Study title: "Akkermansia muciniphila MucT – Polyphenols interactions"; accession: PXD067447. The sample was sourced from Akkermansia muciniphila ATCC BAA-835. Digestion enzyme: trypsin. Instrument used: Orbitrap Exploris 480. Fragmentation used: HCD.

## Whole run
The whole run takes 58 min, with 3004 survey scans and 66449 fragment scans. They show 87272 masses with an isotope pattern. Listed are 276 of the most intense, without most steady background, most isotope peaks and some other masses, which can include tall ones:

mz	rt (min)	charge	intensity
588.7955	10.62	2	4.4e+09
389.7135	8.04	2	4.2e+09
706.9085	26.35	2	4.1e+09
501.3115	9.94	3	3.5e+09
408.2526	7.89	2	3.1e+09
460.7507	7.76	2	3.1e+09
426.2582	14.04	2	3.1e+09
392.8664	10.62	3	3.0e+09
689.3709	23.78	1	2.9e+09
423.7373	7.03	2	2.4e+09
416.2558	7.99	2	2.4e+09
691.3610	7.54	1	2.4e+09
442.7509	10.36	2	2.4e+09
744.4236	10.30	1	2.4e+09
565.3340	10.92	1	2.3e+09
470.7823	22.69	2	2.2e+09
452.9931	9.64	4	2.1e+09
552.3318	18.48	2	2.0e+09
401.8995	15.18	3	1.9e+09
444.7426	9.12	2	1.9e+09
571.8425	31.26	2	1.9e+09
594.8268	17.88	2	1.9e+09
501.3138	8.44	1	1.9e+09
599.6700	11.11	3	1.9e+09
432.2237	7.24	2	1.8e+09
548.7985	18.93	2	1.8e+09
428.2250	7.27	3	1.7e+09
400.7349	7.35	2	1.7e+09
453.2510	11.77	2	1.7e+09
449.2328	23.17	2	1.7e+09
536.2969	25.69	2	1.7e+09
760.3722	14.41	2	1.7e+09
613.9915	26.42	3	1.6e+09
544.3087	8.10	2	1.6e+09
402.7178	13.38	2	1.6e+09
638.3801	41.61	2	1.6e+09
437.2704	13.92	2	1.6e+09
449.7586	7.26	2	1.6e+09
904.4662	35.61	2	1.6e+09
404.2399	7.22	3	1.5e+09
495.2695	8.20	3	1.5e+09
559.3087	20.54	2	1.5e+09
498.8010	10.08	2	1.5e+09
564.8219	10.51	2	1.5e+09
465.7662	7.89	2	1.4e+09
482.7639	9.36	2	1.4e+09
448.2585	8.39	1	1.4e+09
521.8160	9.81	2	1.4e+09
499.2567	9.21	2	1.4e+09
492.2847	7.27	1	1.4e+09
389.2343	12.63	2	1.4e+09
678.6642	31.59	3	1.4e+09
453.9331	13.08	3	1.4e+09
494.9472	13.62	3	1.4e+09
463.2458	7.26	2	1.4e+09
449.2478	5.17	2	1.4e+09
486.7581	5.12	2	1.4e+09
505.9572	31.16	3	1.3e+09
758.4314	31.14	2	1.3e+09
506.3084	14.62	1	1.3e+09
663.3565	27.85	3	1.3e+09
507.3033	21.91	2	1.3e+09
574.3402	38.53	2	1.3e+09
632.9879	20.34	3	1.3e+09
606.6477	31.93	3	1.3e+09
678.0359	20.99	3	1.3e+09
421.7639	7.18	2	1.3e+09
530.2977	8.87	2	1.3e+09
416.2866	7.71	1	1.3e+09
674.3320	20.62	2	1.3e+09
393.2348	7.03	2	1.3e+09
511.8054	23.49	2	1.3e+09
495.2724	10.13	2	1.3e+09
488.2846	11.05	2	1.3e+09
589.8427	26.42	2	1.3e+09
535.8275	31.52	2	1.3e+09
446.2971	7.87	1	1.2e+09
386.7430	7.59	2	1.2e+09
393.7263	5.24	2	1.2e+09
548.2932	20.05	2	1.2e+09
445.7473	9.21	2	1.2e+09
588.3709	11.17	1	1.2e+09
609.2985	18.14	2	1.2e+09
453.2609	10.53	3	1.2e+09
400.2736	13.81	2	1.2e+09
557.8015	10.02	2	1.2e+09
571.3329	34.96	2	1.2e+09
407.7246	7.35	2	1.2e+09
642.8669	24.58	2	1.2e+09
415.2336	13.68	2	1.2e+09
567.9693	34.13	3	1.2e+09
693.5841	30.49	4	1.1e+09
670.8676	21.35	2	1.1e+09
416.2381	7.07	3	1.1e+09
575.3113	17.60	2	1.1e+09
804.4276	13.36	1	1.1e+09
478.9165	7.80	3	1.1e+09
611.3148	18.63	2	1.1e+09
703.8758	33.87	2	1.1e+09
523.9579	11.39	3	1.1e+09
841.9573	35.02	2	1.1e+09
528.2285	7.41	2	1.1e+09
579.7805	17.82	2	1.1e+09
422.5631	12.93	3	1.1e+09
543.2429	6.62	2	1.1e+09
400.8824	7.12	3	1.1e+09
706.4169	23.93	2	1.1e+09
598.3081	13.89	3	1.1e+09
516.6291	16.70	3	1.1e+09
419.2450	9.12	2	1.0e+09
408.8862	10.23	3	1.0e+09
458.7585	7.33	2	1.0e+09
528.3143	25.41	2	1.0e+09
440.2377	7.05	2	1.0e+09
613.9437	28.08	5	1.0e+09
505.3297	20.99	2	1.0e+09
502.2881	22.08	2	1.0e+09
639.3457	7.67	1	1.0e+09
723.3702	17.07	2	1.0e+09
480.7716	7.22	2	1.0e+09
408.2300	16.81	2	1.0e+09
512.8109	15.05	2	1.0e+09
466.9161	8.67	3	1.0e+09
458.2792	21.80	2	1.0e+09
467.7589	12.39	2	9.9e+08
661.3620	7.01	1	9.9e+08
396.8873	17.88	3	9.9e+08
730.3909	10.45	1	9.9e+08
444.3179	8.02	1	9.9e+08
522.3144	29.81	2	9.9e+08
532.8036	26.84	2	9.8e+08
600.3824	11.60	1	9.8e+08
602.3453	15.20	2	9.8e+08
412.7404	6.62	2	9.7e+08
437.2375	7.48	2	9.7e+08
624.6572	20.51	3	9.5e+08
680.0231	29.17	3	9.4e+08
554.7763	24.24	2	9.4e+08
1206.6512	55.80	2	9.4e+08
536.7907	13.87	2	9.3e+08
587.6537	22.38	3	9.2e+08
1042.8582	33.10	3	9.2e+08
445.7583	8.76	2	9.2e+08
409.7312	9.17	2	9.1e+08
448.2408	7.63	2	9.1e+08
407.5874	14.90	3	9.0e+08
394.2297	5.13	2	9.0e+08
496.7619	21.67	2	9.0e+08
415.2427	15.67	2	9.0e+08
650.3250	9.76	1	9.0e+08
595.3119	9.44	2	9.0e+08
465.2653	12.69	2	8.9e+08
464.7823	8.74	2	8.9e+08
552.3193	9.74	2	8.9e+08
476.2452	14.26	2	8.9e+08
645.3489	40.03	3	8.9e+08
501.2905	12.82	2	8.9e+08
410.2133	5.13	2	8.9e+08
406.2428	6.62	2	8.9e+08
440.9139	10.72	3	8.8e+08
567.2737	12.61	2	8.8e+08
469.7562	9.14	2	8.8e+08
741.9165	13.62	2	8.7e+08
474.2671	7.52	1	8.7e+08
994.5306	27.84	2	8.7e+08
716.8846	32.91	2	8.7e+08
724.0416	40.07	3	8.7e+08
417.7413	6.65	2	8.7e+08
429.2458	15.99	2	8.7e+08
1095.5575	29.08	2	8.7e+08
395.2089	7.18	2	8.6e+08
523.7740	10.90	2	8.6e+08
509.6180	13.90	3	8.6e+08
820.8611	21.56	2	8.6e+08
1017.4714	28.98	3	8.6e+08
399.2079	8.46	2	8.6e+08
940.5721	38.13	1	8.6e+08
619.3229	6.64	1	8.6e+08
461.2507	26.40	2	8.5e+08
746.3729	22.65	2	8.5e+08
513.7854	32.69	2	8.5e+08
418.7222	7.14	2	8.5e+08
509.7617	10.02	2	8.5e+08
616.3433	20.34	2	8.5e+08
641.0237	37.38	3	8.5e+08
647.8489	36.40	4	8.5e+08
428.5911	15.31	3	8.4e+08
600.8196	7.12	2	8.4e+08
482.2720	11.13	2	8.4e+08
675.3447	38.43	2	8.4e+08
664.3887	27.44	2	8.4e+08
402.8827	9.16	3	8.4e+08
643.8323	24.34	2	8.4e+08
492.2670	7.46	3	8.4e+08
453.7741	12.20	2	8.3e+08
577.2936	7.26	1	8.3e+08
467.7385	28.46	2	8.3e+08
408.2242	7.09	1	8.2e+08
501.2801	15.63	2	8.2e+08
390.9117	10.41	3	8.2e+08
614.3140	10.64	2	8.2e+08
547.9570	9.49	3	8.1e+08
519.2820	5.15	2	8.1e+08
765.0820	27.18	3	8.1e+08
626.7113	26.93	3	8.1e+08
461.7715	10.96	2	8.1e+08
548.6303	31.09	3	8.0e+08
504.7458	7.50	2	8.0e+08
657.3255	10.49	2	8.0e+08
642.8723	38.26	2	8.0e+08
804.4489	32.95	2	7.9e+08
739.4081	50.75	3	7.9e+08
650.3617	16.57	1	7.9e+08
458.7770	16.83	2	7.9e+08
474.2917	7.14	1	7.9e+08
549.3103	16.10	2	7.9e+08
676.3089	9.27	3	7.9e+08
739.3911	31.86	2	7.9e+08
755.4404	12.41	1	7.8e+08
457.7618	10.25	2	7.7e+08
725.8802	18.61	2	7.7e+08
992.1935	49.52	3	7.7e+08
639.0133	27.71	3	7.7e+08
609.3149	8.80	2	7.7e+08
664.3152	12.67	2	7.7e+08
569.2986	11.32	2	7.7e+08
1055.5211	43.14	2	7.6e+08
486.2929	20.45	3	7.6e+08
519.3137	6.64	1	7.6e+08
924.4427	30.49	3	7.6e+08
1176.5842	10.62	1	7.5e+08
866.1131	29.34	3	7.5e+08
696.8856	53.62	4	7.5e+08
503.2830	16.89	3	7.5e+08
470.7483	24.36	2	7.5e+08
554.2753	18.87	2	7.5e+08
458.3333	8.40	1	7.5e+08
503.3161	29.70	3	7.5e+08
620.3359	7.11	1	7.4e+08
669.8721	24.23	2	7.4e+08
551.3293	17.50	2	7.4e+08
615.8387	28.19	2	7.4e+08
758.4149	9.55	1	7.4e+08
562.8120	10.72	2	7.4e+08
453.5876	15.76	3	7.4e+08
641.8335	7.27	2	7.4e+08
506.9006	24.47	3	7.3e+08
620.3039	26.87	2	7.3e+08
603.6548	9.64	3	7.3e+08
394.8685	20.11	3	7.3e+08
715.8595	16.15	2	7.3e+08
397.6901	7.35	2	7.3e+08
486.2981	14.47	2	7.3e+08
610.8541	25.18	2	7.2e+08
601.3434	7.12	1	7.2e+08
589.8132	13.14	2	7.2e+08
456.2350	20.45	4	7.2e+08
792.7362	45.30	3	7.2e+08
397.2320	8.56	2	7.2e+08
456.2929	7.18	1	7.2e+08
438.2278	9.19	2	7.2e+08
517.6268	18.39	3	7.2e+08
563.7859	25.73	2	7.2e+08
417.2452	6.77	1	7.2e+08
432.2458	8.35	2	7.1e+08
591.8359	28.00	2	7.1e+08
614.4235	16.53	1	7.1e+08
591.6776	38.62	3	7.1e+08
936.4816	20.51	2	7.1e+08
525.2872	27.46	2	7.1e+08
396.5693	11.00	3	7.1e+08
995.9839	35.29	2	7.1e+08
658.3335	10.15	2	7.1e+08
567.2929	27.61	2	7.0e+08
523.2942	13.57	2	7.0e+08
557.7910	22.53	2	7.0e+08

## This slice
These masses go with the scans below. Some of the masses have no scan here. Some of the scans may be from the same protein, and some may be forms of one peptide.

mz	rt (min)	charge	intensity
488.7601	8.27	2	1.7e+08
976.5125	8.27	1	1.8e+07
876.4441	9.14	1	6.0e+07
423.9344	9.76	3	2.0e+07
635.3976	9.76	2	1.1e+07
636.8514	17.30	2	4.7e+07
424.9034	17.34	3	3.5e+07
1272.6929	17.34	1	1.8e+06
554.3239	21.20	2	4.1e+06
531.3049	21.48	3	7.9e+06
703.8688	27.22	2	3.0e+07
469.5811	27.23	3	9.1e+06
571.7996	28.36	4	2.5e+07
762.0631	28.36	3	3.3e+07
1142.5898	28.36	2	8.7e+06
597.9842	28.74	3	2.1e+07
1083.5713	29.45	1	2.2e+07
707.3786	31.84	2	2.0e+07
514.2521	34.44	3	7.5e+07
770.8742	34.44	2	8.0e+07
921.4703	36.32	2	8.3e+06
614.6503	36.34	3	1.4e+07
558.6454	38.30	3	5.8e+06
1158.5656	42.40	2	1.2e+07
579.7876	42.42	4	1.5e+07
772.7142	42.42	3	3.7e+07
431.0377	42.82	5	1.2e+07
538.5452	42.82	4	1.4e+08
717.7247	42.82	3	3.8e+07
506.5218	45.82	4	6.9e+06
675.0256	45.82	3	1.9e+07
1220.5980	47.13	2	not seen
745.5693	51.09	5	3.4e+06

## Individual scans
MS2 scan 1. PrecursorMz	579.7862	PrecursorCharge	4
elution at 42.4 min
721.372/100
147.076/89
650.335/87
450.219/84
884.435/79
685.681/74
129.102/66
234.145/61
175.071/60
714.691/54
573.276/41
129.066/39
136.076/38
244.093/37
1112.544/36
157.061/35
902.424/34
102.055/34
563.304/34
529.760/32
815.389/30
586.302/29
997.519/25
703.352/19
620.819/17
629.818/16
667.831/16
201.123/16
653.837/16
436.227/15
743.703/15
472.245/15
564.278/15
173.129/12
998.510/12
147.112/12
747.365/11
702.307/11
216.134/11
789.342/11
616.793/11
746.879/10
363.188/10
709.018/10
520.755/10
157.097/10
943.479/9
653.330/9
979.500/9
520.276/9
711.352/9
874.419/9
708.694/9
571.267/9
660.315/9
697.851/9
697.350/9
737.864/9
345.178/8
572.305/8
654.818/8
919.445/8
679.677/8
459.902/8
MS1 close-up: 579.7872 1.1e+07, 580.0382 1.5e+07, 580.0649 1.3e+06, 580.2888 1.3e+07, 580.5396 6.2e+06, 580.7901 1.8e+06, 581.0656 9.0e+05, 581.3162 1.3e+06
Best hit: SSSPAMRDMLKDLYASISESK (firm, 99%)
From: Uncharacterized protein (Amuc_0126, B2ULS6)
Fragment assignments:
147.112,y1
234.145,y2
363.188,y3
450.219,y4
563.304,y5
650.335,y6
721.372,y7
884.435,y8
997.519,y9
1112.544,y10
620.819,y11 2+
653.330,y17 3+
685.681,y18 3+
714.691,y19 3+
743.703,y20 3+
175.071,b2
129.102,y1-H2O
216.134,y2-H2O
345.178,y3-H2O
157.061,b2-H2O
244.093,b3-H2O
147.076,a2
173.129,int. SI-CO
201.123,int. SI
520.276,int. KDLY
571.267,int. PAMRD
702.307,int. PAMRDM
102.055,immonium E
136.076,immonium Y

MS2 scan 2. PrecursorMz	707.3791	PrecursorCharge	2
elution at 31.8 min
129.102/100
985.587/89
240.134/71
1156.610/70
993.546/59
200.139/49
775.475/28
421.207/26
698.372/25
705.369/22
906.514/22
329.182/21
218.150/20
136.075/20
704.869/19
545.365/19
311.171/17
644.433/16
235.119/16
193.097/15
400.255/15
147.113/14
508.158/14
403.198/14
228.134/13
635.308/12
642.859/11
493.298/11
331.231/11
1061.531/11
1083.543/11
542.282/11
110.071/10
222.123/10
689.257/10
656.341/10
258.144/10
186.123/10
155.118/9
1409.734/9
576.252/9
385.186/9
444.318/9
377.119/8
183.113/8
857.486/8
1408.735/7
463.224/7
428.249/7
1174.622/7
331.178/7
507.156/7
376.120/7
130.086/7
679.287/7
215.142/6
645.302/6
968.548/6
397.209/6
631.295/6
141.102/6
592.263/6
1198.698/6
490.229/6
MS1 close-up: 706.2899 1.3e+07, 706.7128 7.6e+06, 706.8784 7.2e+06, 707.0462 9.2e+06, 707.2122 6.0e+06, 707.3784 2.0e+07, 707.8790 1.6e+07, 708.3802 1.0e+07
Best hit: EKYSMMVTLLAK (firm, 99%)
From: Uncharacterized protein (Amuc_0126, B2ULS6)
Fragment assignments:
147.113,y1
218.150,y2
331.231,y3
444.318,y4
545.365,y5
644.433,y6
775.475,y7
906.514,y8
993.546,y9
1156.610,y10
642.859,y11 2+
258.144,b2
421.207,b3
129.102,y1-H2O
130.086,y1-NH3
200.139,y2-H2O
240.134,b2-H2O
403.198,b3-H2O
490.229,b4-H2O
698.372,prec-H2O 2+
136.075,immonium Y

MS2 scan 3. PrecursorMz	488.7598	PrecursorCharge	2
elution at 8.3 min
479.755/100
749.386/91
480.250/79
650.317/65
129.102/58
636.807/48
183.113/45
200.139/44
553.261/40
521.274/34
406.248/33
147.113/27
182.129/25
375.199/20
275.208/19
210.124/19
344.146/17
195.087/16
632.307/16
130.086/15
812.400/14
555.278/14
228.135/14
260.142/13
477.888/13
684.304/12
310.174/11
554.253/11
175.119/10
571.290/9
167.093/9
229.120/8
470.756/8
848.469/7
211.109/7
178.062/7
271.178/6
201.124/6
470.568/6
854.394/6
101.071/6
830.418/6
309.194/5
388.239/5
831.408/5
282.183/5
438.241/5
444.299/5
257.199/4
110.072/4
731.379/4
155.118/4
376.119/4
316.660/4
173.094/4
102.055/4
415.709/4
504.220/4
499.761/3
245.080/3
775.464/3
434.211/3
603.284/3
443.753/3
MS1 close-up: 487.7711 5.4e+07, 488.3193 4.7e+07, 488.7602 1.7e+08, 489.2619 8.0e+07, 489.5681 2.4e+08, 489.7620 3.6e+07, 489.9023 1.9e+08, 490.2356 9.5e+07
Best hit: QVVEDMKK (firm, 99%)
From: Uncharacterized protein (Amuc_0126, B2ULS6)
Fragment assignments:
147.113,y1
275.208,y2
406.248,y3
521.274,y4
650.317,y5
749.386,y6
375.199,y6 2+
228.135,b2
415.709,b7 2+
129.102,y1-H2O
130.086,y1-NH3
257.199,y2-H2O
388.239,y3-H2O
632.307,y5-H2O
316.660,y5-H2O 2+
731.379,y6-H2O
210.124,b2-H2O
211.109,b2-NH3
309.194,b3-H2O
310.174,b3-NH3
553.261,b5-H2O
684.304,b6-H2O
812.400,b7-H2O
101.071,a1
200.139,a2
479.755,prec-H2O 2+
480.250,prec-NH3 2+
201.124,int. VE-CO
229.120,int. VE
260.142,int. MK
344.146,int. VED
376.119,int. EDM
102.055,immonium E

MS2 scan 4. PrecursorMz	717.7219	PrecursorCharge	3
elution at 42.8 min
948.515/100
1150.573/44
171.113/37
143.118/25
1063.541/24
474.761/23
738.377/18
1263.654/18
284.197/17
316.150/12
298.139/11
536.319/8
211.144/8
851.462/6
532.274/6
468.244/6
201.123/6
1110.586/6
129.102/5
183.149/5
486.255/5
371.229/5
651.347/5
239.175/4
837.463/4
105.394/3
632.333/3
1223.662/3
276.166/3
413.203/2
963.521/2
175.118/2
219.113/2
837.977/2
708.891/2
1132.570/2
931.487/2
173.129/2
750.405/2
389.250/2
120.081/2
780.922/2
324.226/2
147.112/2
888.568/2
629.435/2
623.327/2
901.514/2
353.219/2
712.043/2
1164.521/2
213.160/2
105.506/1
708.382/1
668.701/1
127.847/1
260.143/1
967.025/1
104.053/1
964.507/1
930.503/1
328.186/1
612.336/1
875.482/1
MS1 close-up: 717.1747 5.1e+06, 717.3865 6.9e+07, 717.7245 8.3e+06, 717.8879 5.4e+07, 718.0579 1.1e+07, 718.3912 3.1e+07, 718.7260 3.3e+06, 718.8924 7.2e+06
Best hit: FAMKLDDLDDVMKILQKK (good, 90%)
From: Uncharacterized protein (Amuc_0126, B2ULS6)
Fragment assignments:
147.112,y1
629.435,y5
888.568,y7
780.922,y13 2+
837.463,y14 2+
901.514,y15 2+
967.025,y16 2+
668.701,y17 3+
219.113,b2
1164.521,b10
129.102,y1-H2O
712.043,prec-NH3 3+
104.053,immonium M
120.081,immonium F
Further peaks fit a co-eluting peptide: AVLSDPISDFLTR (2+), giving b2 171.113, y1 175.118, y2 276.166, b3 284.197, b4 371.229, y3 389.250, b5 486.255, y4 536.319, y5 651.347, y6 738.377, y7 851.462, y8 948.515, y9 1063.541, y10 1150.573, y11 1263.654

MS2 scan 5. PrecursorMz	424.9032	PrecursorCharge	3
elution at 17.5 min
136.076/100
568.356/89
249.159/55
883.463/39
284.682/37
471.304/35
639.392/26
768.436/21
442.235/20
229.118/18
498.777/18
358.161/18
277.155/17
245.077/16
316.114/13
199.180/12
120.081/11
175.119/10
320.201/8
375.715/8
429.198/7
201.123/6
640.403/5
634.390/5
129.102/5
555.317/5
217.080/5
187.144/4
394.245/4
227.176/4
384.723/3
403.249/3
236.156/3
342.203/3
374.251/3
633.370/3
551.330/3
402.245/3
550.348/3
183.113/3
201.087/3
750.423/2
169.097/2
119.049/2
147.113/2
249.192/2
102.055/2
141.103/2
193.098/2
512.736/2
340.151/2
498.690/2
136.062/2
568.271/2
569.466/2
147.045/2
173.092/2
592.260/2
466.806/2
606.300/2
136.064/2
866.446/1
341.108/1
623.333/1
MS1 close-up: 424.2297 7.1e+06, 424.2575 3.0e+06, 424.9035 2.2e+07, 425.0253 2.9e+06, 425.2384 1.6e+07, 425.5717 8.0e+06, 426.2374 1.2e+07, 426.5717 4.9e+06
Best hit: YLIDEAPPAKR (firm, 99%)
From: Uncharacterized protein (Amuc_0126, B2ULS6)
Fragment assignments:
175.119,y1
374.251,y3
471.304,y4
236.156,y4 2+
568.356,y5
284.682,y5 2+
639.392,y6
320.201,y6 2+
768.436,y7
384.723,y7 2+
883.463,y8
442.235,y8 2+
498.777,y9 2+
555.317,y10 2+
277.155,b2
551.330,y5-NH3
750.423,y7-H2O
375.715,y7-H2O 2+
249.159,a2
141.103,int. AP-CO
169.097,int. AP
173.092,int. EA-CO
199.180,int. LI-CO
201.087,int. EA
201.123,int. ID-CO
217.080,int. DE-CO
227.176,int. LI
229.118,int. ID
245.077,int. DE
316.114,int. DEA
340.151,int. IDE-H2O
342.203,int. LID
358.161,int. IDE
394.245,int. PPAK
429.198,int. IDEA
102.055,immonium E
136.076,immonium Y

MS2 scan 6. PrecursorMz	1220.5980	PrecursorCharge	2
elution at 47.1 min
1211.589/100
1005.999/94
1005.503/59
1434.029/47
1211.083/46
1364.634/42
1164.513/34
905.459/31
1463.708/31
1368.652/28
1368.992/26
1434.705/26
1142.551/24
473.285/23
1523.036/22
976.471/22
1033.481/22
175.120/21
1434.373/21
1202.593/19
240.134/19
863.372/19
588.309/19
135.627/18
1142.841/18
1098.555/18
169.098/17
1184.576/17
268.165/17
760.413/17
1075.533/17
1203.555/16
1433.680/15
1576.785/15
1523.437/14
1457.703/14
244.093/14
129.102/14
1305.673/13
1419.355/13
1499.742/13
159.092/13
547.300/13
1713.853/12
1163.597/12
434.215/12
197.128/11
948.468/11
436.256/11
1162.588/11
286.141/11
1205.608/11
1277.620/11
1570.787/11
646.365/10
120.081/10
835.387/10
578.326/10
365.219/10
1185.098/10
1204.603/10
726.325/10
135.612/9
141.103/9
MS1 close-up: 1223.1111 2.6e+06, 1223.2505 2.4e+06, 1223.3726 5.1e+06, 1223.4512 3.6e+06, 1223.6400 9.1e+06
Best hit: ENWPGAAHLVSIMAQMDDNIAR via the M+1 peak (good, 90%)
From: Uncharacterized protein (Amuc_0126, B2ULS6)
Fragment assignments:
175.120,y1
473.285,y4
588.309,y5
1033.481,y9
1164.513,y10
1277.620,y11
1364.634,y12
1463.708,y13
1576.785,y14
1713.853,y15
1005.503,y19 2+
1098.555,y20 2+
244.093,b2
726.325,b7
863.372,b8
976.471,b9
1075.533,b10
948.468,y18-NH3 2+
835.387,a8
1211.083,prec-H2O 2+
1211.589,prec-NH3 2+
434.215,int. PGAAH
547.300,int. PGAAHL
159.092,immonium W
1005.999,y19 2+ M+1

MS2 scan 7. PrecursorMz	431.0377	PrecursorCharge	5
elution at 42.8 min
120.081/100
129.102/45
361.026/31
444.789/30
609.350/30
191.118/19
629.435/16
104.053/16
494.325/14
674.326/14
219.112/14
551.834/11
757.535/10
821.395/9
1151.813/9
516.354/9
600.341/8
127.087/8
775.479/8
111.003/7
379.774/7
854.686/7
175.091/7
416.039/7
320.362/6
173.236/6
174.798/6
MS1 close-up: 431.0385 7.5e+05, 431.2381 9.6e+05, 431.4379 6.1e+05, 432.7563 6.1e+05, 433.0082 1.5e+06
Best hit: FAMKLDDLDDVMKILQKK (firm, 99%)
From: Uncharacterized protein (Amuc_0126, B2ULS6)
Fragment assignments:
516.354,y4
629.435,y5
757.535,y6
444.789,y7 2+
494.325,y8 2+
551.834,y9 2+
609.350,y10 2+
219.112,b2
821.395,b7
129.102,y1-H2O
600.341,y10-H2O 2+
191.118,a2
104.053,immonium M
120.081,immonium F

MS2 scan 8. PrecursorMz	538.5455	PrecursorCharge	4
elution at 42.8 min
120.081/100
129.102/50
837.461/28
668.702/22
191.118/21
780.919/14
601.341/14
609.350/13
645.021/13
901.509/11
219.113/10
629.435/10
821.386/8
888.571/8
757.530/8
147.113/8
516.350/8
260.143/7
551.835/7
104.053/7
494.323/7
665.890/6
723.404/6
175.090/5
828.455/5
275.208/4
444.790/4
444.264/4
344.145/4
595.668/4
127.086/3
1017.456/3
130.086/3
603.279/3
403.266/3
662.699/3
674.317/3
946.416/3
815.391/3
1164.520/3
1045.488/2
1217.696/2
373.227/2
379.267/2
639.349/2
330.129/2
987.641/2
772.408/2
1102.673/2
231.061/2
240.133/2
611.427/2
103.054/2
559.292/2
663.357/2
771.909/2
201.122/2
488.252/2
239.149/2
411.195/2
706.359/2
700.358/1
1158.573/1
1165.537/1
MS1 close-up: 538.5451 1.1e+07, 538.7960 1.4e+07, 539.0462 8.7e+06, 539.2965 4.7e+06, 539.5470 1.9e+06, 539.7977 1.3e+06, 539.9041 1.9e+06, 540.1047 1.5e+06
The same neutral mass as scan 7, at another charge and at about the same time. The peaks in common include scan 7's b7, y4, y5, y6, y7 2+, y8 2+, y9 2+ and y10 2+.
Best hit: FAMKLDDLDDVMKILQKK (firm, 99%)
From: Uncharacterized protein (Amuc_0126, B2ULS6)
Fragment assignments:
147.113,y1
275.208,y2
403.266,y3
516.350,y4
629.435,y5
757.530,y6
379.267,y6 2+
888.571,y7
444.790,y7 2+
987.641,y8
494.323,y8 2+
1102.673,y9
551.835,y9 2+
1217.696,y10
609.350,y10 2+
665.890,y11 2+
444.264,y11 3+
723.404,y12 2+
780.919,y13 2+
837.461,y14 2+
901.509,y15 2+
601.341,y15 3+
645.021,y16 3+
668.702,y17 3+
219.113,b2
706.359,b6
821.386,b7
411.195,b7 2+
1164.520,b10
129.102,y1-H2O
130.086,y1-NH3
771.909,y13-H2O 2+
772.408,y13-NH3 2+
828.455,y14-H2O 2+
191.118,a2
231.061,int. DD
260.143,int. MK
330.129,int. DDV
344.145,int. LDD
373.227,int. MKL
488.252,int. MKLD
104.053,immonium M
120.081,immonium F

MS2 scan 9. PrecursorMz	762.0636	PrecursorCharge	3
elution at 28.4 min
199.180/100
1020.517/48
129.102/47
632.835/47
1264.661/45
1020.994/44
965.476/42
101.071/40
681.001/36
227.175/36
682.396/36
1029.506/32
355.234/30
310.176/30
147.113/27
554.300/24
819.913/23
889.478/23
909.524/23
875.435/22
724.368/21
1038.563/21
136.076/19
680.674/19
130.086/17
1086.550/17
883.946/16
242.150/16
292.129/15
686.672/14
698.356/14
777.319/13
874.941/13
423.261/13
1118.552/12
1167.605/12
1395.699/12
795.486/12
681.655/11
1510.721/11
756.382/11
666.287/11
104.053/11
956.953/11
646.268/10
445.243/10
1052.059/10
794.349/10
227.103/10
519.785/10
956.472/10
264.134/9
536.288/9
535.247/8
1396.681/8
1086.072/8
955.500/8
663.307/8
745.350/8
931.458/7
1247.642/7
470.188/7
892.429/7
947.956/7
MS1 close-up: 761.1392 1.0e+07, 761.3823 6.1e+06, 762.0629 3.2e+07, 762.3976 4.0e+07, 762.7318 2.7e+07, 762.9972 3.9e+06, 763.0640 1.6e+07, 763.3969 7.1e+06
Best hit: LLQYQKDMPEENIKMLYK (firm, 99%)
From: Uncharacterized protein (Amuc_0126, B2ULS6)
Fragment assignments:
147.113,y1
310.176,y2
423.261,y3
554.300,y4
682.396,y5
795.486,y6
909.524,y7
1038.563,y8
519.785,y8 2+
1167.605,y9
1264.661,y10
632.835,y10 2+
1395.699,y11
698.356,y11 2+
1510.721,y12
819.913,y13 2+
883.946,y14 2+
965.476,y15 2+
1029.506,y16 2+
686.672,y16 3+
724.368,y17 3+
227.175,b2
355.234,b3
889.478,b7
445.243,b7 2+
1020.517,b8
745.350,b12 2+
931.458,b15 2+
129.102,y1-H2O
130.086,y1-NH3
536.288,y4-H2O
1247.642,y10-NH3
874.941,y14-H2O 2+
875.435,y14-NH3 2+
956.472,y15-H2O 2+
956.953,y15-NH3 2+
1020.994,y16-NH3 2+
199.180,a2
756.382,prec-NH3 3+
227.103,int. PE
242.150,int. LQ
264.134,int. QY-CO
292.129,int. QY
470.188,int. PEEN
101.071,immonium Q
104.053,immonium M
136.076,immonium Y

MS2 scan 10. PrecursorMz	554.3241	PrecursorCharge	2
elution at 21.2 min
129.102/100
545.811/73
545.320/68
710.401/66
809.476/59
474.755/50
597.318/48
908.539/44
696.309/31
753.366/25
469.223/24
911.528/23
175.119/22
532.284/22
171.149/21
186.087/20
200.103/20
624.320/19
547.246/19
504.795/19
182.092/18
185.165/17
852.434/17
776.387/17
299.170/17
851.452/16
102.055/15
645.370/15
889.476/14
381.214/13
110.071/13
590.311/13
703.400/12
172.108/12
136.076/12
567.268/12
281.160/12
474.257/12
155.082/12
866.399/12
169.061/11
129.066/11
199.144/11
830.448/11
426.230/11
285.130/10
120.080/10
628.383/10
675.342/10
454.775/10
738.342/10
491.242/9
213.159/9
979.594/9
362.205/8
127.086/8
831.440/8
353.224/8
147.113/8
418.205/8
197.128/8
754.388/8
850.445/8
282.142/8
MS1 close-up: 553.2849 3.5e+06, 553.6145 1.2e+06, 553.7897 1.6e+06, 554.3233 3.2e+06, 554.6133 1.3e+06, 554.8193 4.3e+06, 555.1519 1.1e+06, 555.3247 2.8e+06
Best hit: QAVVLKYMR (firm, 99%)
From: Uncharacterized protein (Amuc_0126, B2ULS6)
Fragment assignments:
175.119,y1
469.223,y3
597.318,y4
710.401,y5
809.476,y6
908.539,y7
454.775,y7 2+
200.103,b2
299.170,b3
182.092,b2-H2O
281.160,b3-H2O
282.142,b3-NH3
381.214,b4-NH3
172.108,a2
545.320,prec-H2O 2+
545.811,prec-NH3 2+
171.149,int. VV-CO
185.165,int. VL-CO
199.144,int. VV
213.159,int. VL
136.076,immonium Y

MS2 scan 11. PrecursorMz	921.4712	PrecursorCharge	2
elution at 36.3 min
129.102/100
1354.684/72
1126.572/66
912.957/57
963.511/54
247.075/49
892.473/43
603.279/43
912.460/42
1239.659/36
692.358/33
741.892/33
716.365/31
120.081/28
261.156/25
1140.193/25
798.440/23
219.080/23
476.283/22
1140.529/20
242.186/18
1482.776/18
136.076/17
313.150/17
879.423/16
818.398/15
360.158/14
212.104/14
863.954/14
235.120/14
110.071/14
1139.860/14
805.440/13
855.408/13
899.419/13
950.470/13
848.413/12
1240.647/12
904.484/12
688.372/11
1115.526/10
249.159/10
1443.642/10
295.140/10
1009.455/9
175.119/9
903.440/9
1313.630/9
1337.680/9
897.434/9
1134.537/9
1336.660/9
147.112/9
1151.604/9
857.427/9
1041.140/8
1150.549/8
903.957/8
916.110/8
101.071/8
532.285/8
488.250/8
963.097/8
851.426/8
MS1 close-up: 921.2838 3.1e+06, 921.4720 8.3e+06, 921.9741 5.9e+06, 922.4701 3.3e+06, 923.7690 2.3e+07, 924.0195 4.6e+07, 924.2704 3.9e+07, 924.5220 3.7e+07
Best hit: DMLKDLYASISESKNK (firm, 99%)
From: Uncharacterized protein (Amuc_0126, B2ULS6)
Fragment assignments:
147.112,y1
261.156,y2
476.283,y4
692.358,y6
805.440,y7
892.473,y8
963.511,y9
1126.572,y10
1239.659,y11
1354.684,y12
1482.776,y13
741.892,y13 2+
798.440,y14 2+
863.954,y15 2+
247.075,b2
360.158,b3
488.250,b4
603.279,b5
716.365,b6
879.423,b7
950.470,b8
848.413,b15 2+
129.102,y1-H2O
1336.660,y12-H2O
219.080,a2
688.372,a6
851.426,a7
912.460,prec-H2O 2+
912.957,prec-NH3 2+
242.186,int. LK
136.076,immonium Y

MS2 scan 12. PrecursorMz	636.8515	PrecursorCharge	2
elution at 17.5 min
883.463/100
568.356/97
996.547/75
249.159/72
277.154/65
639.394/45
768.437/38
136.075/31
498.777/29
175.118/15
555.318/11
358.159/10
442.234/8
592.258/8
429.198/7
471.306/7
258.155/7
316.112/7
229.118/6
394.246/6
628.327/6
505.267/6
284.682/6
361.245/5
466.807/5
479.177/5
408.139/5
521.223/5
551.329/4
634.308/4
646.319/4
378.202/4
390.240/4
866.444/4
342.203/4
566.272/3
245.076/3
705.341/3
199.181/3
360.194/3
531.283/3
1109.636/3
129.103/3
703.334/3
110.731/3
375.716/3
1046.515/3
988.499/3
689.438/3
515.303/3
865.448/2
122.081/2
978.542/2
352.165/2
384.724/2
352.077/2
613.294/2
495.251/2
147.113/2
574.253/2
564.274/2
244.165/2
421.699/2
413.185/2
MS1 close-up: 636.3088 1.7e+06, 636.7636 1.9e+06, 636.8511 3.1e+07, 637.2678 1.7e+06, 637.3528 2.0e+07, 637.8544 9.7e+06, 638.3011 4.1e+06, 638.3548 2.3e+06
Same neutral mass as scan 5, in a different charge state and at about the same time. Recurring here: that scan's y5 2+, y6, y7, y7 2+, y8, y8 2+, y9 2+ and y10 2+.
Best hit: YLIDEAPPAKR (firm, 99%)
From: Uncharacterized protein (Amuc_0126, B2ULS6)
Fragment assignments:
175.118,y1
471.306,y4
568.356,y5
284.682,y5 2+
639.394,y6
768.437,y7
384.724,y7 2+
883.463,y8
442.234,y8 2+
996.547,y9
498.777,y9 2+
1109.636,y10
555.318,y10 2+
277.154,b2
390.240,b3
505.267,b4
634.308,b5
705.341,b6
551.329,y5-NH3
375.716,y7-H2O 2+
865.448,y8-H2O
866.444,y8-NH3
978.542,y9-H2O
249.159,a2
229.118,int. ID
245.076,int. DE
316.112,int. DEA
342.203,int. LID
358.159,int. IDE
394.246,int. PPAK
429.198,int. IDEA
136.075,immonium Y

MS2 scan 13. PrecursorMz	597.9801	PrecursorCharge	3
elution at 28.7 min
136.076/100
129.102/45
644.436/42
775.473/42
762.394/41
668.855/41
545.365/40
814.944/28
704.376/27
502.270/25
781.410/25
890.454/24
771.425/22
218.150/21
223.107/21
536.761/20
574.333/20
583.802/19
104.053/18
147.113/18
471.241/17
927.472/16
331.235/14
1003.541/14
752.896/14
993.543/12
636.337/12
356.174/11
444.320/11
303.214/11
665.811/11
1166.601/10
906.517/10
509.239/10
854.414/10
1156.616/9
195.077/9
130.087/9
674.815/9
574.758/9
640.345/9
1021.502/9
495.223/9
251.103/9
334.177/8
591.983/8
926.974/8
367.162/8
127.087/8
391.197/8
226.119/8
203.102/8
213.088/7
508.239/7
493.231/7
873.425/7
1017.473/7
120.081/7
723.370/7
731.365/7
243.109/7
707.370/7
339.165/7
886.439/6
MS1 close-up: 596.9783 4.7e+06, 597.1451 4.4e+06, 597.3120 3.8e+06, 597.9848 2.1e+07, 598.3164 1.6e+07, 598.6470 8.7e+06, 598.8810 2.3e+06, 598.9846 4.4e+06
Against scan 2, this peptide measures about 378.17 Da heavier. Shared peaks include that scan's y3, y4, y5, y6, y7, y8, y9 and y10.
Best hit: YSKEKYSMMVTLLAK (good, 90%)
From: Uncharacterized protein (Amuc_0126, B2ULS6)
Fragment assignments:
147.113,y1
218.150,y2
331.235,y3
444.320,y4
545.365,y5
644.436,y6
775.473,y7
906.517,y8
993.543,y9
1156.616,y10
707.370,y12 2+
771.425,y13 2+
814.944,y14 2+
251.103,b2
508.239,b4
636.337,b5
886.439,b7
1017.473,b8
509.239,b8 2+
574.758,b9 2+
674.815,b11 2+
731.365,b12 2+
129.102,y1-H2O
130.087,y1-NH3
391.197,b6-H2O 2+
665.811,b11-H2O 2+
223.107,a2
591.983,prec-H2O 3+
104.053,immonium M
136.076,immonium Y
Further peaks fit a co-eluting peptide: ETGPAGLYLQGMGVDRK (3+), giving y2 303.214, y5 574.333, y7 762.394, y8 890.454, y9 1003.541, y10 1166.601

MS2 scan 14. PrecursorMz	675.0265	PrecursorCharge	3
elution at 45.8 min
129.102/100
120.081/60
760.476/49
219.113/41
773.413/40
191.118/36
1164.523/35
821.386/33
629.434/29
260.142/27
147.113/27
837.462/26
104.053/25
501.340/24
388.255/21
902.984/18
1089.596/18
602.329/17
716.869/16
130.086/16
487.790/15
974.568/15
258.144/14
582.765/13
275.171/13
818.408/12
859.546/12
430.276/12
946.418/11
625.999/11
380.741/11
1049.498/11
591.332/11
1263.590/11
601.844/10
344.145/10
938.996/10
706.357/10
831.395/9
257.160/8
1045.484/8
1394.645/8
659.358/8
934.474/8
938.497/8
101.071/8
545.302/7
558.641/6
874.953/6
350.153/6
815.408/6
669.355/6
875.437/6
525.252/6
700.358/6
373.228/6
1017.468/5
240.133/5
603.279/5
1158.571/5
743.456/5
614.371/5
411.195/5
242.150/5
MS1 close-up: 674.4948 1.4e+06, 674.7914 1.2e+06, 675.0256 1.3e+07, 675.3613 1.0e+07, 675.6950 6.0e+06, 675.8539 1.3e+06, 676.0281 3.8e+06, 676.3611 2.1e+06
Against scan 4, this peptide measures about 128.09 Da lighter. Shared peaks include that scan's b2, b10 and y1. Shifted by that mass, divided by the ion's charge: that scan's y5 to 501.340 (y4 here), y7 to 760.476 (y6 here), y13 2+ to 716.869 (y12 2+ here), y14 2+ to 773.413 (y13 2+ here), y15 2+ to 837.462 (y14 2+ here).
Best hit: FAMKLDDLDDVMKILQK (firm, 99%)
From: Uncharacterized protein (Amuc_0126, B2ULS6)
Fragment assignments:
147.113,y1
275.171,y2
388.255,y3
501.340,y4
629.434,y5
760.476,y6
380.741,y6 2+
859.546,y7
430.276,y7 2+
974.568,y8
487.790,y8 2+
1089.596,y9
545.302,y9 2+
601.844,y10 2+
659.358,y11 2+
716.869,y12 2+
773.413,y13 2+
837.462,y14 2+
558.641,y14 3+
902.984,y15 2+
938.497,y16 2+
625.999,y16 3+
219.113,b2
350.153,b3
591.332,b5
706.357,b6
821.386,b7
411.195,b7 2+
934.474,b8
1049.498,b9
525.252,b9 2+
1164.523,b10
582.765,b10 2+
1263.590,b11
1394.645,b12
818.408,b14 2+
874.953,b15 2+
129.102,y1-H2O
130.086,y1-NH3
257.160,y2-H2O
258.144,y2-NH3
191.118,a2
669.355,prec-NH3 3+
242.150,int. LQ
260.142,int. MK
344.145,int. LDD
373.228,int. MKL
101.071,immonium Q
104.053,immonium M
120.081,immonium F
938.996,y16 2+ M+1

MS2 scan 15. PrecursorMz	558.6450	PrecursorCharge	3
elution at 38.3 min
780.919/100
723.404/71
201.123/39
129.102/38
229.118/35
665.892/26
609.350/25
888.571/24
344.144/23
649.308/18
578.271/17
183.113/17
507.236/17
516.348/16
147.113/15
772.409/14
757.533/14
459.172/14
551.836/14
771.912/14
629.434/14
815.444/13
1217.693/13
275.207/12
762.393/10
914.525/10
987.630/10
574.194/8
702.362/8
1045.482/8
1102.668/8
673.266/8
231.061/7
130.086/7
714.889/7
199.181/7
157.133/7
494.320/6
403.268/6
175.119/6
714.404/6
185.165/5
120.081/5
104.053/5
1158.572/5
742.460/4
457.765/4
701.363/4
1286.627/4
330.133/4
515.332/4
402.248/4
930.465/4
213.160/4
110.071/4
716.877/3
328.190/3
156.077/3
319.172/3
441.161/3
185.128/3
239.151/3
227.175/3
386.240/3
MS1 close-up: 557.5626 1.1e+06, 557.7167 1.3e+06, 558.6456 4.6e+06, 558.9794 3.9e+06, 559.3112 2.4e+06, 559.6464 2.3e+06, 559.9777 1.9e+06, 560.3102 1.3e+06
Compared with scan 4, the neutral mass is about 477.23 Da lighter. The peaks in common include that scan's y1, y5, y7 and y13 2+.
Best hit: LDDLDDVMKILQKK (firm, 99%)
From: Uncharacterized protein (Amuc_0126, B2ULS6)
Fragment assignments:
147.113,y1
275.207,y2
403.268,y3
516.348,y4
629.434,y5
757.533,y6
888.571,y7
987.630,y8
494.320,y8 2+
1102.668,y9
551.836,y9 2+
1217.693,y10
609.350,y10 2+
665.892,y11 2+
723.404,y12 2+
780.919,y13 2+
229.118,b2
344.144,b3
1045.482,b9
1158.572,b10
129.102,y1-H2O
130.086,y1-NH3
386.240,y3-NH3
714.404,y12-H2O 2+
714.889,y12-NH3 2+
771.912,y13-H2O 2+
772.409,y13-NH3 2+
201.123,a2
199.181,int. IL-CO
227.175,int. IL
231.061,int. DD
459.172,int. DDLD
104.053,immonium M

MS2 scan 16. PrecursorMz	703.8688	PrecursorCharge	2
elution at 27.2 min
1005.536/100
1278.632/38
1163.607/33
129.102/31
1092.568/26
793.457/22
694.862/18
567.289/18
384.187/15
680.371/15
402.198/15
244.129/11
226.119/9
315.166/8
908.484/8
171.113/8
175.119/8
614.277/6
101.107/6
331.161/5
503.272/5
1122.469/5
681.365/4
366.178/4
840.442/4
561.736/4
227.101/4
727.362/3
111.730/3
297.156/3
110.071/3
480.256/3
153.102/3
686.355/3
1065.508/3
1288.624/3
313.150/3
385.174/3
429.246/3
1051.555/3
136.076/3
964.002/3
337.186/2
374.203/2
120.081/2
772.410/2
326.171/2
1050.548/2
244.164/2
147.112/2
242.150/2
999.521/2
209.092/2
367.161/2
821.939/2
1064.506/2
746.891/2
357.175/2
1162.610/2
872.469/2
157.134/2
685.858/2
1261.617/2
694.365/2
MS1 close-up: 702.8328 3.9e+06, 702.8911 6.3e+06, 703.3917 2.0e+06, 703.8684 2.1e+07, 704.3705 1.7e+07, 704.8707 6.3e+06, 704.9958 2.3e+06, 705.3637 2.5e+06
Best hit: KDASPDLISSAFR (firm, 99%)
From: Uncharacterized protein (Amuc_0126, B2ULS6)
Fragment assignments:
175.119,y1
480.256,y4
567.289,y5
680.371,y6
793.457,y7
908.484,y8
1005.536,y9
503.272,y9 2+
1092.568,y10
1163.607,y11
1278.632,y12
244.129,b2
315.166,b3
402.198,b4
614.277,b6
727.362,b7
840.442,b8
1261.617,y12-NH3
226.119,b2-H2O
227.101,b2-NH3
297.156,b3-H2O
384.187,b4-H2O
385.174,b4-NH3
101.107,a1
374.203,a4
694.862,prec-H2O 2+
326.171,int. PDL
120.081,immonium F

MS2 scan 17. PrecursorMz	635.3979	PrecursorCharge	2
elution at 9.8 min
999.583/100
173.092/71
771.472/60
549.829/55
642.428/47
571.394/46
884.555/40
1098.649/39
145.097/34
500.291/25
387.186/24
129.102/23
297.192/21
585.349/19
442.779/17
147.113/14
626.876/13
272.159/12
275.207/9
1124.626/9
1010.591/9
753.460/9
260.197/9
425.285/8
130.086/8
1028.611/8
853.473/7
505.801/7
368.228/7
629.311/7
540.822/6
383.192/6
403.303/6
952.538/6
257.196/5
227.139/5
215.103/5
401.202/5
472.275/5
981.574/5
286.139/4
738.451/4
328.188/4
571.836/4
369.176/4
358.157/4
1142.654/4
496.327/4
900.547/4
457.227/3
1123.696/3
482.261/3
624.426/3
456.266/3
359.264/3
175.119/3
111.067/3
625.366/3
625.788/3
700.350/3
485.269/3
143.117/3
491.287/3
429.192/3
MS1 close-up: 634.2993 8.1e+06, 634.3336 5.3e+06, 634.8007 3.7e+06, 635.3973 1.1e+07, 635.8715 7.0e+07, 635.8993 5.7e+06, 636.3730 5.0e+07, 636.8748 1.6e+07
Best hit: KIQDKQAVVLK (good, 90%)
From: Uncharacterized protein (Amuc_0126, B2ULS6)
Fragment assignments:
147.113,y1
260.197,y2
359.264,y3
900.547,y8
1028.611,y9
485.269,b4
456.266,b8 2+
1010.591,b9
505.801,b9 2+
1123.696,b10
129.102,y1-H2O
130.086,y1-NH3
626.876,prec-NH3 2+
Further peaks fit a co-eluting peptide: TAVDLEAPAKKK (2+), giving b2 173.092, b3 272.159, y2 275.207, b4 387.186, y3 403.303, y5 571.394, b6 629.311, y6 642.428, b7 700.350, y7 771.472, y8 884.555, y9 999.583, y10 1098.649, b11 1124.626

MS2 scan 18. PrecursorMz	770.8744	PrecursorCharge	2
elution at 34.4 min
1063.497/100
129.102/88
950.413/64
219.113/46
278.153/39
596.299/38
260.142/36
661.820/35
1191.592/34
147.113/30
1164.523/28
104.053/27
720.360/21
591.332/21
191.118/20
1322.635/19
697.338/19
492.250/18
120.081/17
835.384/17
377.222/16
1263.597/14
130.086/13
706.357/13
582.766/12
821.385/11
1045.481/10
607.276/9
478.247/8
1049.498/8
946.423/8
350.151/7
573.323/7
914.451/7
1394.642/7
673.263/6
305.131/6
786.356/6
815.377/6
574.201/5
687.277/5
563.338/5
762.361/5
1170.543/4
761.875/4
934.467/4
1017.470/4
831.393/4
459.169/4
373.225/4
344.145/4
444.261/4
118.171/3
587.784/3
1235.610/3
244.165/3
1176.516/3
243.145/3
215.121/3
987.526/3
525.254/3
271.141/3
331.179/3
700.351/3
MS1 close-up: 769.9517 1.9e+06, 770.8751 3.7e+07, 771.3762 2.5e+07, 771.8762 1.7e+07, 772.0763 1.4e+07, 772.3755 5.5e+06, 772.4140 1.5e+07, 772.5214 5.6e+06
Against scan 14, the neutral mass is about 482.32 Da lighter. The peaks in common include that scan's b8, b9, b9 2+, b10, b10 2+, b11, b12 and y1. Moved by the same mass, divided by the ion's charge: that scan's y6 to 278.153 (y2 here), y7 to 377.222 (y3 here), y8 to 492.250 (y4 here), y9 to 607.276 (y5 here), y14 2+ to 596.299 (y10 2+ here).
Best hit: FAMKLDDLDDVMK (firm, 99%)
From: Uncharacterized protein (Amuc_0126, B2ULS6)
Fragment assignments:
147.113,y1
278.153,y2
377.222,y3
492.250,y4
607.276,y5
720.360,y6
835.384,y7
950.413,y8
1063.497,y9
1191.592,y10
596.299,y10 2+
1322.635,y11
661.820,y11 2+
697.338,y12 2+
219.113,b2
350.151,b3
478.247,b4
591.332,b5
706.357,b6
821.385,b7
934.467,b8
1049.498,b9
525.254,b9 2+
1164.523,b10
582.766,b10 2+
1263.597,b11
1394.642,b12
129.102,y1-H2O
130.086,y1-NH3
260.142,y2-H2O
1045.481,y9-H2O
587.784,y10-NH3 2+
573.323,b5-H2O
191.118,a2
563.338,a5
762.361,prec-NH3 2+
331.179,int. AMK
344.145,int. LDD
373.225,int. MKL
444.261,int. AMKL
459.169,int. DDLD
104.053,immonium M
120.081,immonium F

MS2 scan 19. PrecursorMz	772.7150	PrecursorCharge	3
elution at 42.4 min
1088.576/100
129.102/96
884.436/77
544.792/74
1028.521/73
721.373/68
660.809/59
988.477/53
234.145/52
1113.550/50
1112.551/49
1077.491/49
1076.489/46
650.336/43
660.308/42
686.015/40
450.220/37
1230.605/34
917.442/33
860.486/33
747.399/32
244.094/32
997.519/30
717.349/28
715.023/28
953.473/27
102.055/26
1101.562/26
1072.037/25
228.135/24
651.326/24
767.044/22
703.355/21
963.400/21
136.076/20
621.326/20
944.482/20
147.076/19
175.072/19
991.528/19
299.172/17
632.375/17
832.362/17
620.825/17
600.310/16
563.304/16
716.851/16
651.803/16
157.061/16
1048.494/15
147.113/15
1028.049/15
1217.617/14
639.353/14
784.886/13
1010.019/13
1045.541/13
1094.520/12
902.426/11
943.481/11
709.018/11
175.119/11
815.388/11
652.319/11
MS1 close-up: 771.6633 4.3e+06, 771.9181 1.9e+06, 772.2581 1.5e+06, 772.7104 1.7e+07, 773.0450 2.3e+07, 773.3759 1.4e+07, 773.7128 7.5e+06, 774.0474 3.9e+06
Same neutral mass as scan 1, at another charge and at about the same time. Recurring here: that scan's y4, y5, y6, y7, y8, y9, y10 and y11 2+.
Best hit: SSSPAMRDMLKDLYASISESK (firm, 99%)
From: Uncharacterized protein (Amuc_0126, B2ULS6)
Fragment assignments:
147.113,y1
234.145,y2
450.220,y4
563.304,y5
650.336,y6
721.373,y7
884.436,y8
997.519,y9
1112.551,y10
620.825,y11 2+
175.072,b2
832.362,b8
963.400,b9
1076.489,b10
660.308,b12 2+
716.851,b13 2+
129.102,y1-H2O
157.061,b2-H2O
244.094,b3-H2O
147.076,a2
1048.494,a10
767.044,prec-NH3 3+
102.055,immonium E
136.076,immonium Y
621.326,y11 2+ M+1
660.809,b12 2+ M+1
717.349,b13 2+ M+1
1077.491,b10 M+1
1113.550,y10 M+1

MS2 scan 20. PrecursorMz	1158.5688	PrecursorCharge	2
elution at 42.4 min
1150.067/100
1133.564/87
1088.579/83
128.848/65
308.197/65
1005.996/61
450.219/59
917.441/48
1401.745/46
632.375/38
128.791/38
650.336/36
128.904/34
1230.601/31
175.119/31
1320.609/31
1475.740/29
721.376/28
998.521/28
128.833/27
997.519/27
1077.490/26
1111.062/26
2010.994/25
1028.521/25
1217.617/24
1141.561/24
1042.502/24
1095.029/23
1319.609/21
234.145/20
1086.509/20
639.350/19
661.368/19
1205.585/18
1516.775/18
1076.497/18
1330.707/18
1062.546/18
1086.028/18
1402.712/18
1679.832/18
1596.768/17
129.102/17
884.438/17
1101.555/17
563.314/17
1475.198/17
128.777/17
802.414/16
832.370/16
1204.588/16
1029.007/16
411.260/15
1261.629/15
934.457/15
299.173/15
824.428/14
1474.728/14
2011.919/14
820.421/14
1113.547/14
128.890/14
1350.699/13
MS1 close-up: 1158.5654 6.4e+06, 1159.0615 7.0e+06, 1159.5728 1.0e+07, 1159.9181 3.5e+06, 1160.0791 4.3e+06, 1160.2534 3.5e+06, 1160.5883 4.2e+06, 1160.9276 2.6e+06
Same neutral mass as scan 19, in a different charge state and at about the same time. The peaks in common include scan 19's b10, y2, y4, y5, y6, y7, y8 and y9.
Best hit: SSSPAMRDMLKDLYASISESK (firm, 99%)
From: Uncharacterized protein (Amuc_0126, B2ULS6)
Fragment assignments:
234.145,y2
450.219,y4
563.314,y5
650.336,y6
721.376,y7
884.438,y8
997.519,y9
832.370,b8
1076.497,b10
1204.588,b11
1319.609,b12
129.102,y1-H2O
1062.546,y19-H2O 2+
1150.067,prec-NH3 2+
998.521,y9 M+1
1205.585,b11 M+1
1320.609,b12 M+1

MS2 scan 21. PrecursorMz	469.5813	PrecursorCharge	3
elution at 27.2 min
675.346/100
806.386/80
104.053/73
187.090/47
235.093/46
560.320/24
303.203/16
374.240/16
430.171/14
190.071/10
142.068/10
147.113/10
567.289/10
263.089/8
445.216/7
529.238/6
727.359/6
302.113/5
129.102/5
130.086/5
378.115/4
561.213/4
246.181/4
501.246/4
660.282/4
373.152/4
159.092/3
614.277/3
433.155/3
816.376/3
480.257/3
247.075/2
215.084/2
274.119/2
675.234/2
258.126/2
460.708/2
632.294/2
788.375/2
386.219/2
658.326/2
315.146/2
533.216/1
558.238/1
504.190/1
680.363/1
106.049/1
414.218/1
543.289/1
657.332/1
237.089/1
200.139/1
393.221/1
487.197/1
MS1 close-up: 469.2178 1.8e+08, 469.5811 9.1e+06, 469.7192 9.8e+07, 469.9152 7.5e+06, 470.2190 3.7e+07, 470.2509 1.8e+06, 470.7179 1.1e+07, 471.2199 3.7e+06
The same neutral mass as scan 16, in a different charge state and at about the same time. Recurring here: scan 16's b6, b7, y4, y5 and y6.
Best hit: KDASPDLISSAFR (good, 90%)
From: Uncharacterized protein (Amuc_0126, B2ULS6)
Fragment assignments:
393.221,y3
480.257,y4
567.289,y5
680.363,y6
614.277,b6
727.359,b7
Further peaks fit a co-eluting peptide: MMDWAGVK (2+), giving y1 147.113, y2 246.181, b2 263.089, y3 303.203, y4 374.240, b3 378.115, y5 560.320, y6 675.346, y7 806.386

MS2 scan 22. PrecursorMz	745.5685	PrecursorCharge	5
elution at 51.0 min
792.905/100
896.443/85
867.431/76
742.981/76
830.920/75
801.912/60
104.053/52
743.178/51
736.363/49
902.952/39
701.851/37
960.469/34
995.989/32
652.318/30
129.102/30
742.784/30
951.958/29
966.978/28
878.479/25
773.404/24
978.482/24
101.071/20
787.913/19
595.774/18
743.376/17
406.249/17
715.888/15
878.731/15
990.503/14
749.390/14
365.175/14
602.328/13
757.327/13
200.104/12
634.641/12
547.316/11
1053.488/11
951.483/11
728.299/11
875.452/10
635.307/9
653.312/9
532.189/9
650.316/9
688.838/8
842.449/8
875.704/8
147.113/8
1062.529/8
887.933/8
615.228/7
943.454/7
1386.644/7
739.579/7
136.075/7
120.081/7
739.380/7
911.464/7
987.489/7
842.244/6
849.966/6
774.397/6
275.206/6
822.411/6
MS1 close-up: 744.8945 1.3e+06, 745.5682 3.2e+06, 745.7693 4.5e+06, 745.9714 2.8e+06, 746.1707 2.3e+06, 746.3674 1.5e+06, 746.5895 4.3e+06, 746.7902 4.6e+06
Against scan 3, this peptide measures about 2747.30 Da heavier. Shared peaks include that scan's y1, y2, y3, y5 and y6.
Best hit: GNRENWPGAAHLVSIMAQMDDNIARQVVEDMKK (firm, 99%)
From: Uncharacterized protein (Amuc_0126, B2ULS6)
Fragment assignments:
147.113,y1
275.206,y2
406.249,y3
650.316,y5
749.390,y6
602.328,y10 2+
715.888,y12 2+
773.404,y13 2+
830.920,y14 2+
896.443,y15 2+
960.469,y16 2+
995.989,y17 2+
757.327,b6
1053.488,b10
595.774,b11 2+
652.318,b12 2+
701.851,b13 2+
801.912,b15 2+
867.431,b16 2+
902.952,b17 2+
966.978,b18 2+
129.102,y1-H2O
822.411,y14-NH3 2+
887.933,y15-NH3 2+
951.958,y16-NH3 2+
736.363,b14-H2O 2+
792.905,b15-H2O 2+
200.104,int. AQ
101.071,immonium Q
104.053,immonium M

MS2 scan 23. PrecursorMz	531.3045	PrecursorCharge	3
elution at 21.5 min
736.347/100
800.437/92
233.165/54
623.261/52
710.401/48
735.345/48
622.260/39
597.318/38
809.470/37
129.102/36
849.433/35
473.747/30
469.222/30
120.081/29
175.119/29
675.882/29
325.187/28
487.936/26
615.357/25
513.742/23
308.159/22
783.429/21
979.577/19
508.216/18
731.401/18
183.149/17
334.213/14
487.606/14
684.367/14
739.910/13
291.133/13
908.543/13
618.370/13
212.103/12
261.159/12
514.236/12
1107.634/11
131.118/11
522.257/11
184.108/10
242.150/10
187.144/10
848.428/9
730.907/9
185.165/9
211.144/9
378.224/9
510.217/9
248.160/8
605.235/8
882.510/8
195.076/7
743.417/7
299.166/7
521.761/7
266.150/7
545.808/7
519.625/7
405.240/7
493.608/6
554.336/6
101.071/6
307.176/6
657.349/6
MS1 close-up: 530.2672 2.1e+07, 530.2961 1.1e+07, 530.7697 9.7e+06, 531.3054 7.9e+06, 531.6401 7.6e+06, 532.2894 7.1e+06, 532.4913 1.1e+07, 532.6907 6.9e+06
Against scan 10, the neutral mass is about 484.26 Da heavier. The peaks in common include scan 10's y1, y3, y4, y5, y6 and y7. Moved by the same mass: that scan's b2 to 684.367 (b6 here), b3 to 783.429 (b7 here).
Best hit: IQDKQAVVLKYMR (firm, 99%)
From: Uncharacterized protein (Amuc_0126, B2ULS6)
Fragment assignments:
175.119,y1
469.222,y3
597.318,y4
299.166,y4 2+
710.401,y5
809.470,y6
405.240,y6 2+
908.543,y7
979.577,y8
1107.634,y9
618.370,y10 2+
675.882,y11 2+
739.910,y12 2+
493.608,y12 3+
242.150,b2
684.367,b6
783.429,b7
882.510,b8
545.808,y9-NH3 2+
730.907,y12-H2O 2+
731.401,y12-NH3 2+
101.071,immonium Q
Further peaks fit a co-eluting peptide: NPILNSMDR (2+), giving b2 212.103, b3 325.187, y4 508.216, y5 622.260, y6 735.345, y7 848.428

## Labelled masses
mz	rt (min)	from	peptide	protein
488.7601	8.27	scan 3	QVVEDMKK	Uncharacterized protein (B2ULS6)
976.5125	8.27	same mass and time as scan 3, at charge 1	QVVEDMKK	Uncharacterized protein (B2ULS6)
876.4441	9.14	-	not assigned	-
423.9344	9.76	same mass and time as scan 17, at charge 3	KIQDKQAVVLK	Uncharacterized protein (B2ULS6)
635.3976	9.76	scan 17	KIQDKQAVVLK	Uncharacterized protein (B2ULS6)
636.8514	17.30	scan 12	YLIDEAPPAKR	Uncharacterized protein (B2ULS6)
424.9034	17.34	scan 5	YLIDEAPPAKR	Uncharacterized protein (B2ULS6)
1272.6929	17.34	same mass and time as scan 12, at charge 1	YLIDEAPPAKR	Uncharacterized protein (B2ULS6)
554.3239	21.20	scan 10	QAVVLKYMR	Uncharacterized protein (B2ULS6)
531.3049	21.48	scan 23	IQDKQAVVLKYMR	Uncharacterized protein (B2ULS6)
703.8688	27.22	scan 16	KDASPDLISSAFR	Uncharacterized protein (B2ULS6)
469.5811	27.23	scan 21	KDASPDLISSAFR	Uncharacterized protein (B2ULS6)
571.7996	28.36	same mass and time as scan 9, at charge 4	LLQYQKDMPEENIKMLYK	Uncharacterized protein (B2ULS6)
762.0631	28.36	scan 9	LLQYQKDMPEENIKMLYK	Uncharacterized protein (B2ULS6)
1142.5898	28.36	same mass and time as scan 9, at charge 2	LLQYQKDMPEENIKMLYK	Uncharacterized protein (B2ULS6)
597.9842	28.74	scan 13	YSKEKYSMMVTLLAK	Uncharacterized protein (B2ULS6)
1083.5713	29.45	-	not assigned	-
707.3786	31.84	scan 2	EKYSMMVTLLAK	Uncharacterized protein (B2ULS6)
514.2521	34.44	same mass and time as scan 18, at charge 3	FAMKLDDLDDVMK	Uncharacterized protein (B2ULS6)
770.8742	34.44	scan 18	FAMKLDDLDDVMK	Uncharacterized protein (B2ULS6)
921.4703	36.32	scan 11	DMLKDLYASISESKNK	Uncharacterized protein (B2ULS6)
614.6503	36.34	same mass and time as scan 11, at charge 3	DMLKDLYASISESKNK	Uncharacterized protein (B2ULS6)
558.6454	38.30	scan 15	LDDLDDVMKILQKK	Uncharacterized protein (B2ULS6)
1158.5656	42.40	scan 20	SSSPAMRDMLKDLYASISESK	Uncharacterized protein (B2ULS6)
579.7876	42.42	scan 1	SSSPAMRDMLKDLYASISESK	Uncharacterized protein (B2ULS6)
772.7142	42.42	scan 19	SSSPAMRDMLKDLYASISESK	Uncharacterized protein (B2ULS6)
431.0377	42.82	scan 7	FAMKLDDLDDVMKILQKK	Uncharacterized protein (B2ULS6)
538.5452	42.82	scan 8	FAMKLDDLDDVMKILQKK	Uncharacterized protein (B2ULS6)
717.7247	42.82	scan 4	FAMKLDDLDDVMKILQKK	Uncharacterized protein (B2ULS6)
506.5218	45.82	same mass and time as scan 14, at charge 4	FAMKLDDLDDVMKILQK	Uncharacterized protein (B2ULS6)
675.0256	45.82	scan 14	FAMKLDDLDDVMKILQK	Uncharacterized protein (B2ULS6)
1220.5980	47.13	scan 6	ENWPGAAHLVSIMAQMDDNIAR via the M+1 peak	Uncharacterized protein (B2ULS6)
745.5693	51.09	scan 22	GNRENWPGAAHLVSIMAQMDDNIARQVVEDMKK	Uncharacterized protein (B2ULS6)

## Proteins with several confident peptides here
- Scans 1, 2, 3, 4, 5, 6, 7, 8, 9, 10, 11, 12, 13, 14, 15, 16, 17, 18, 19, 20, 21, 22 and 23: 17 peptides of Uncharacterized protein (Amuc_0126, B2ULS6). These scans cover residues 393-425, 430-511, 515-525 and 532-549 of its 769 residues.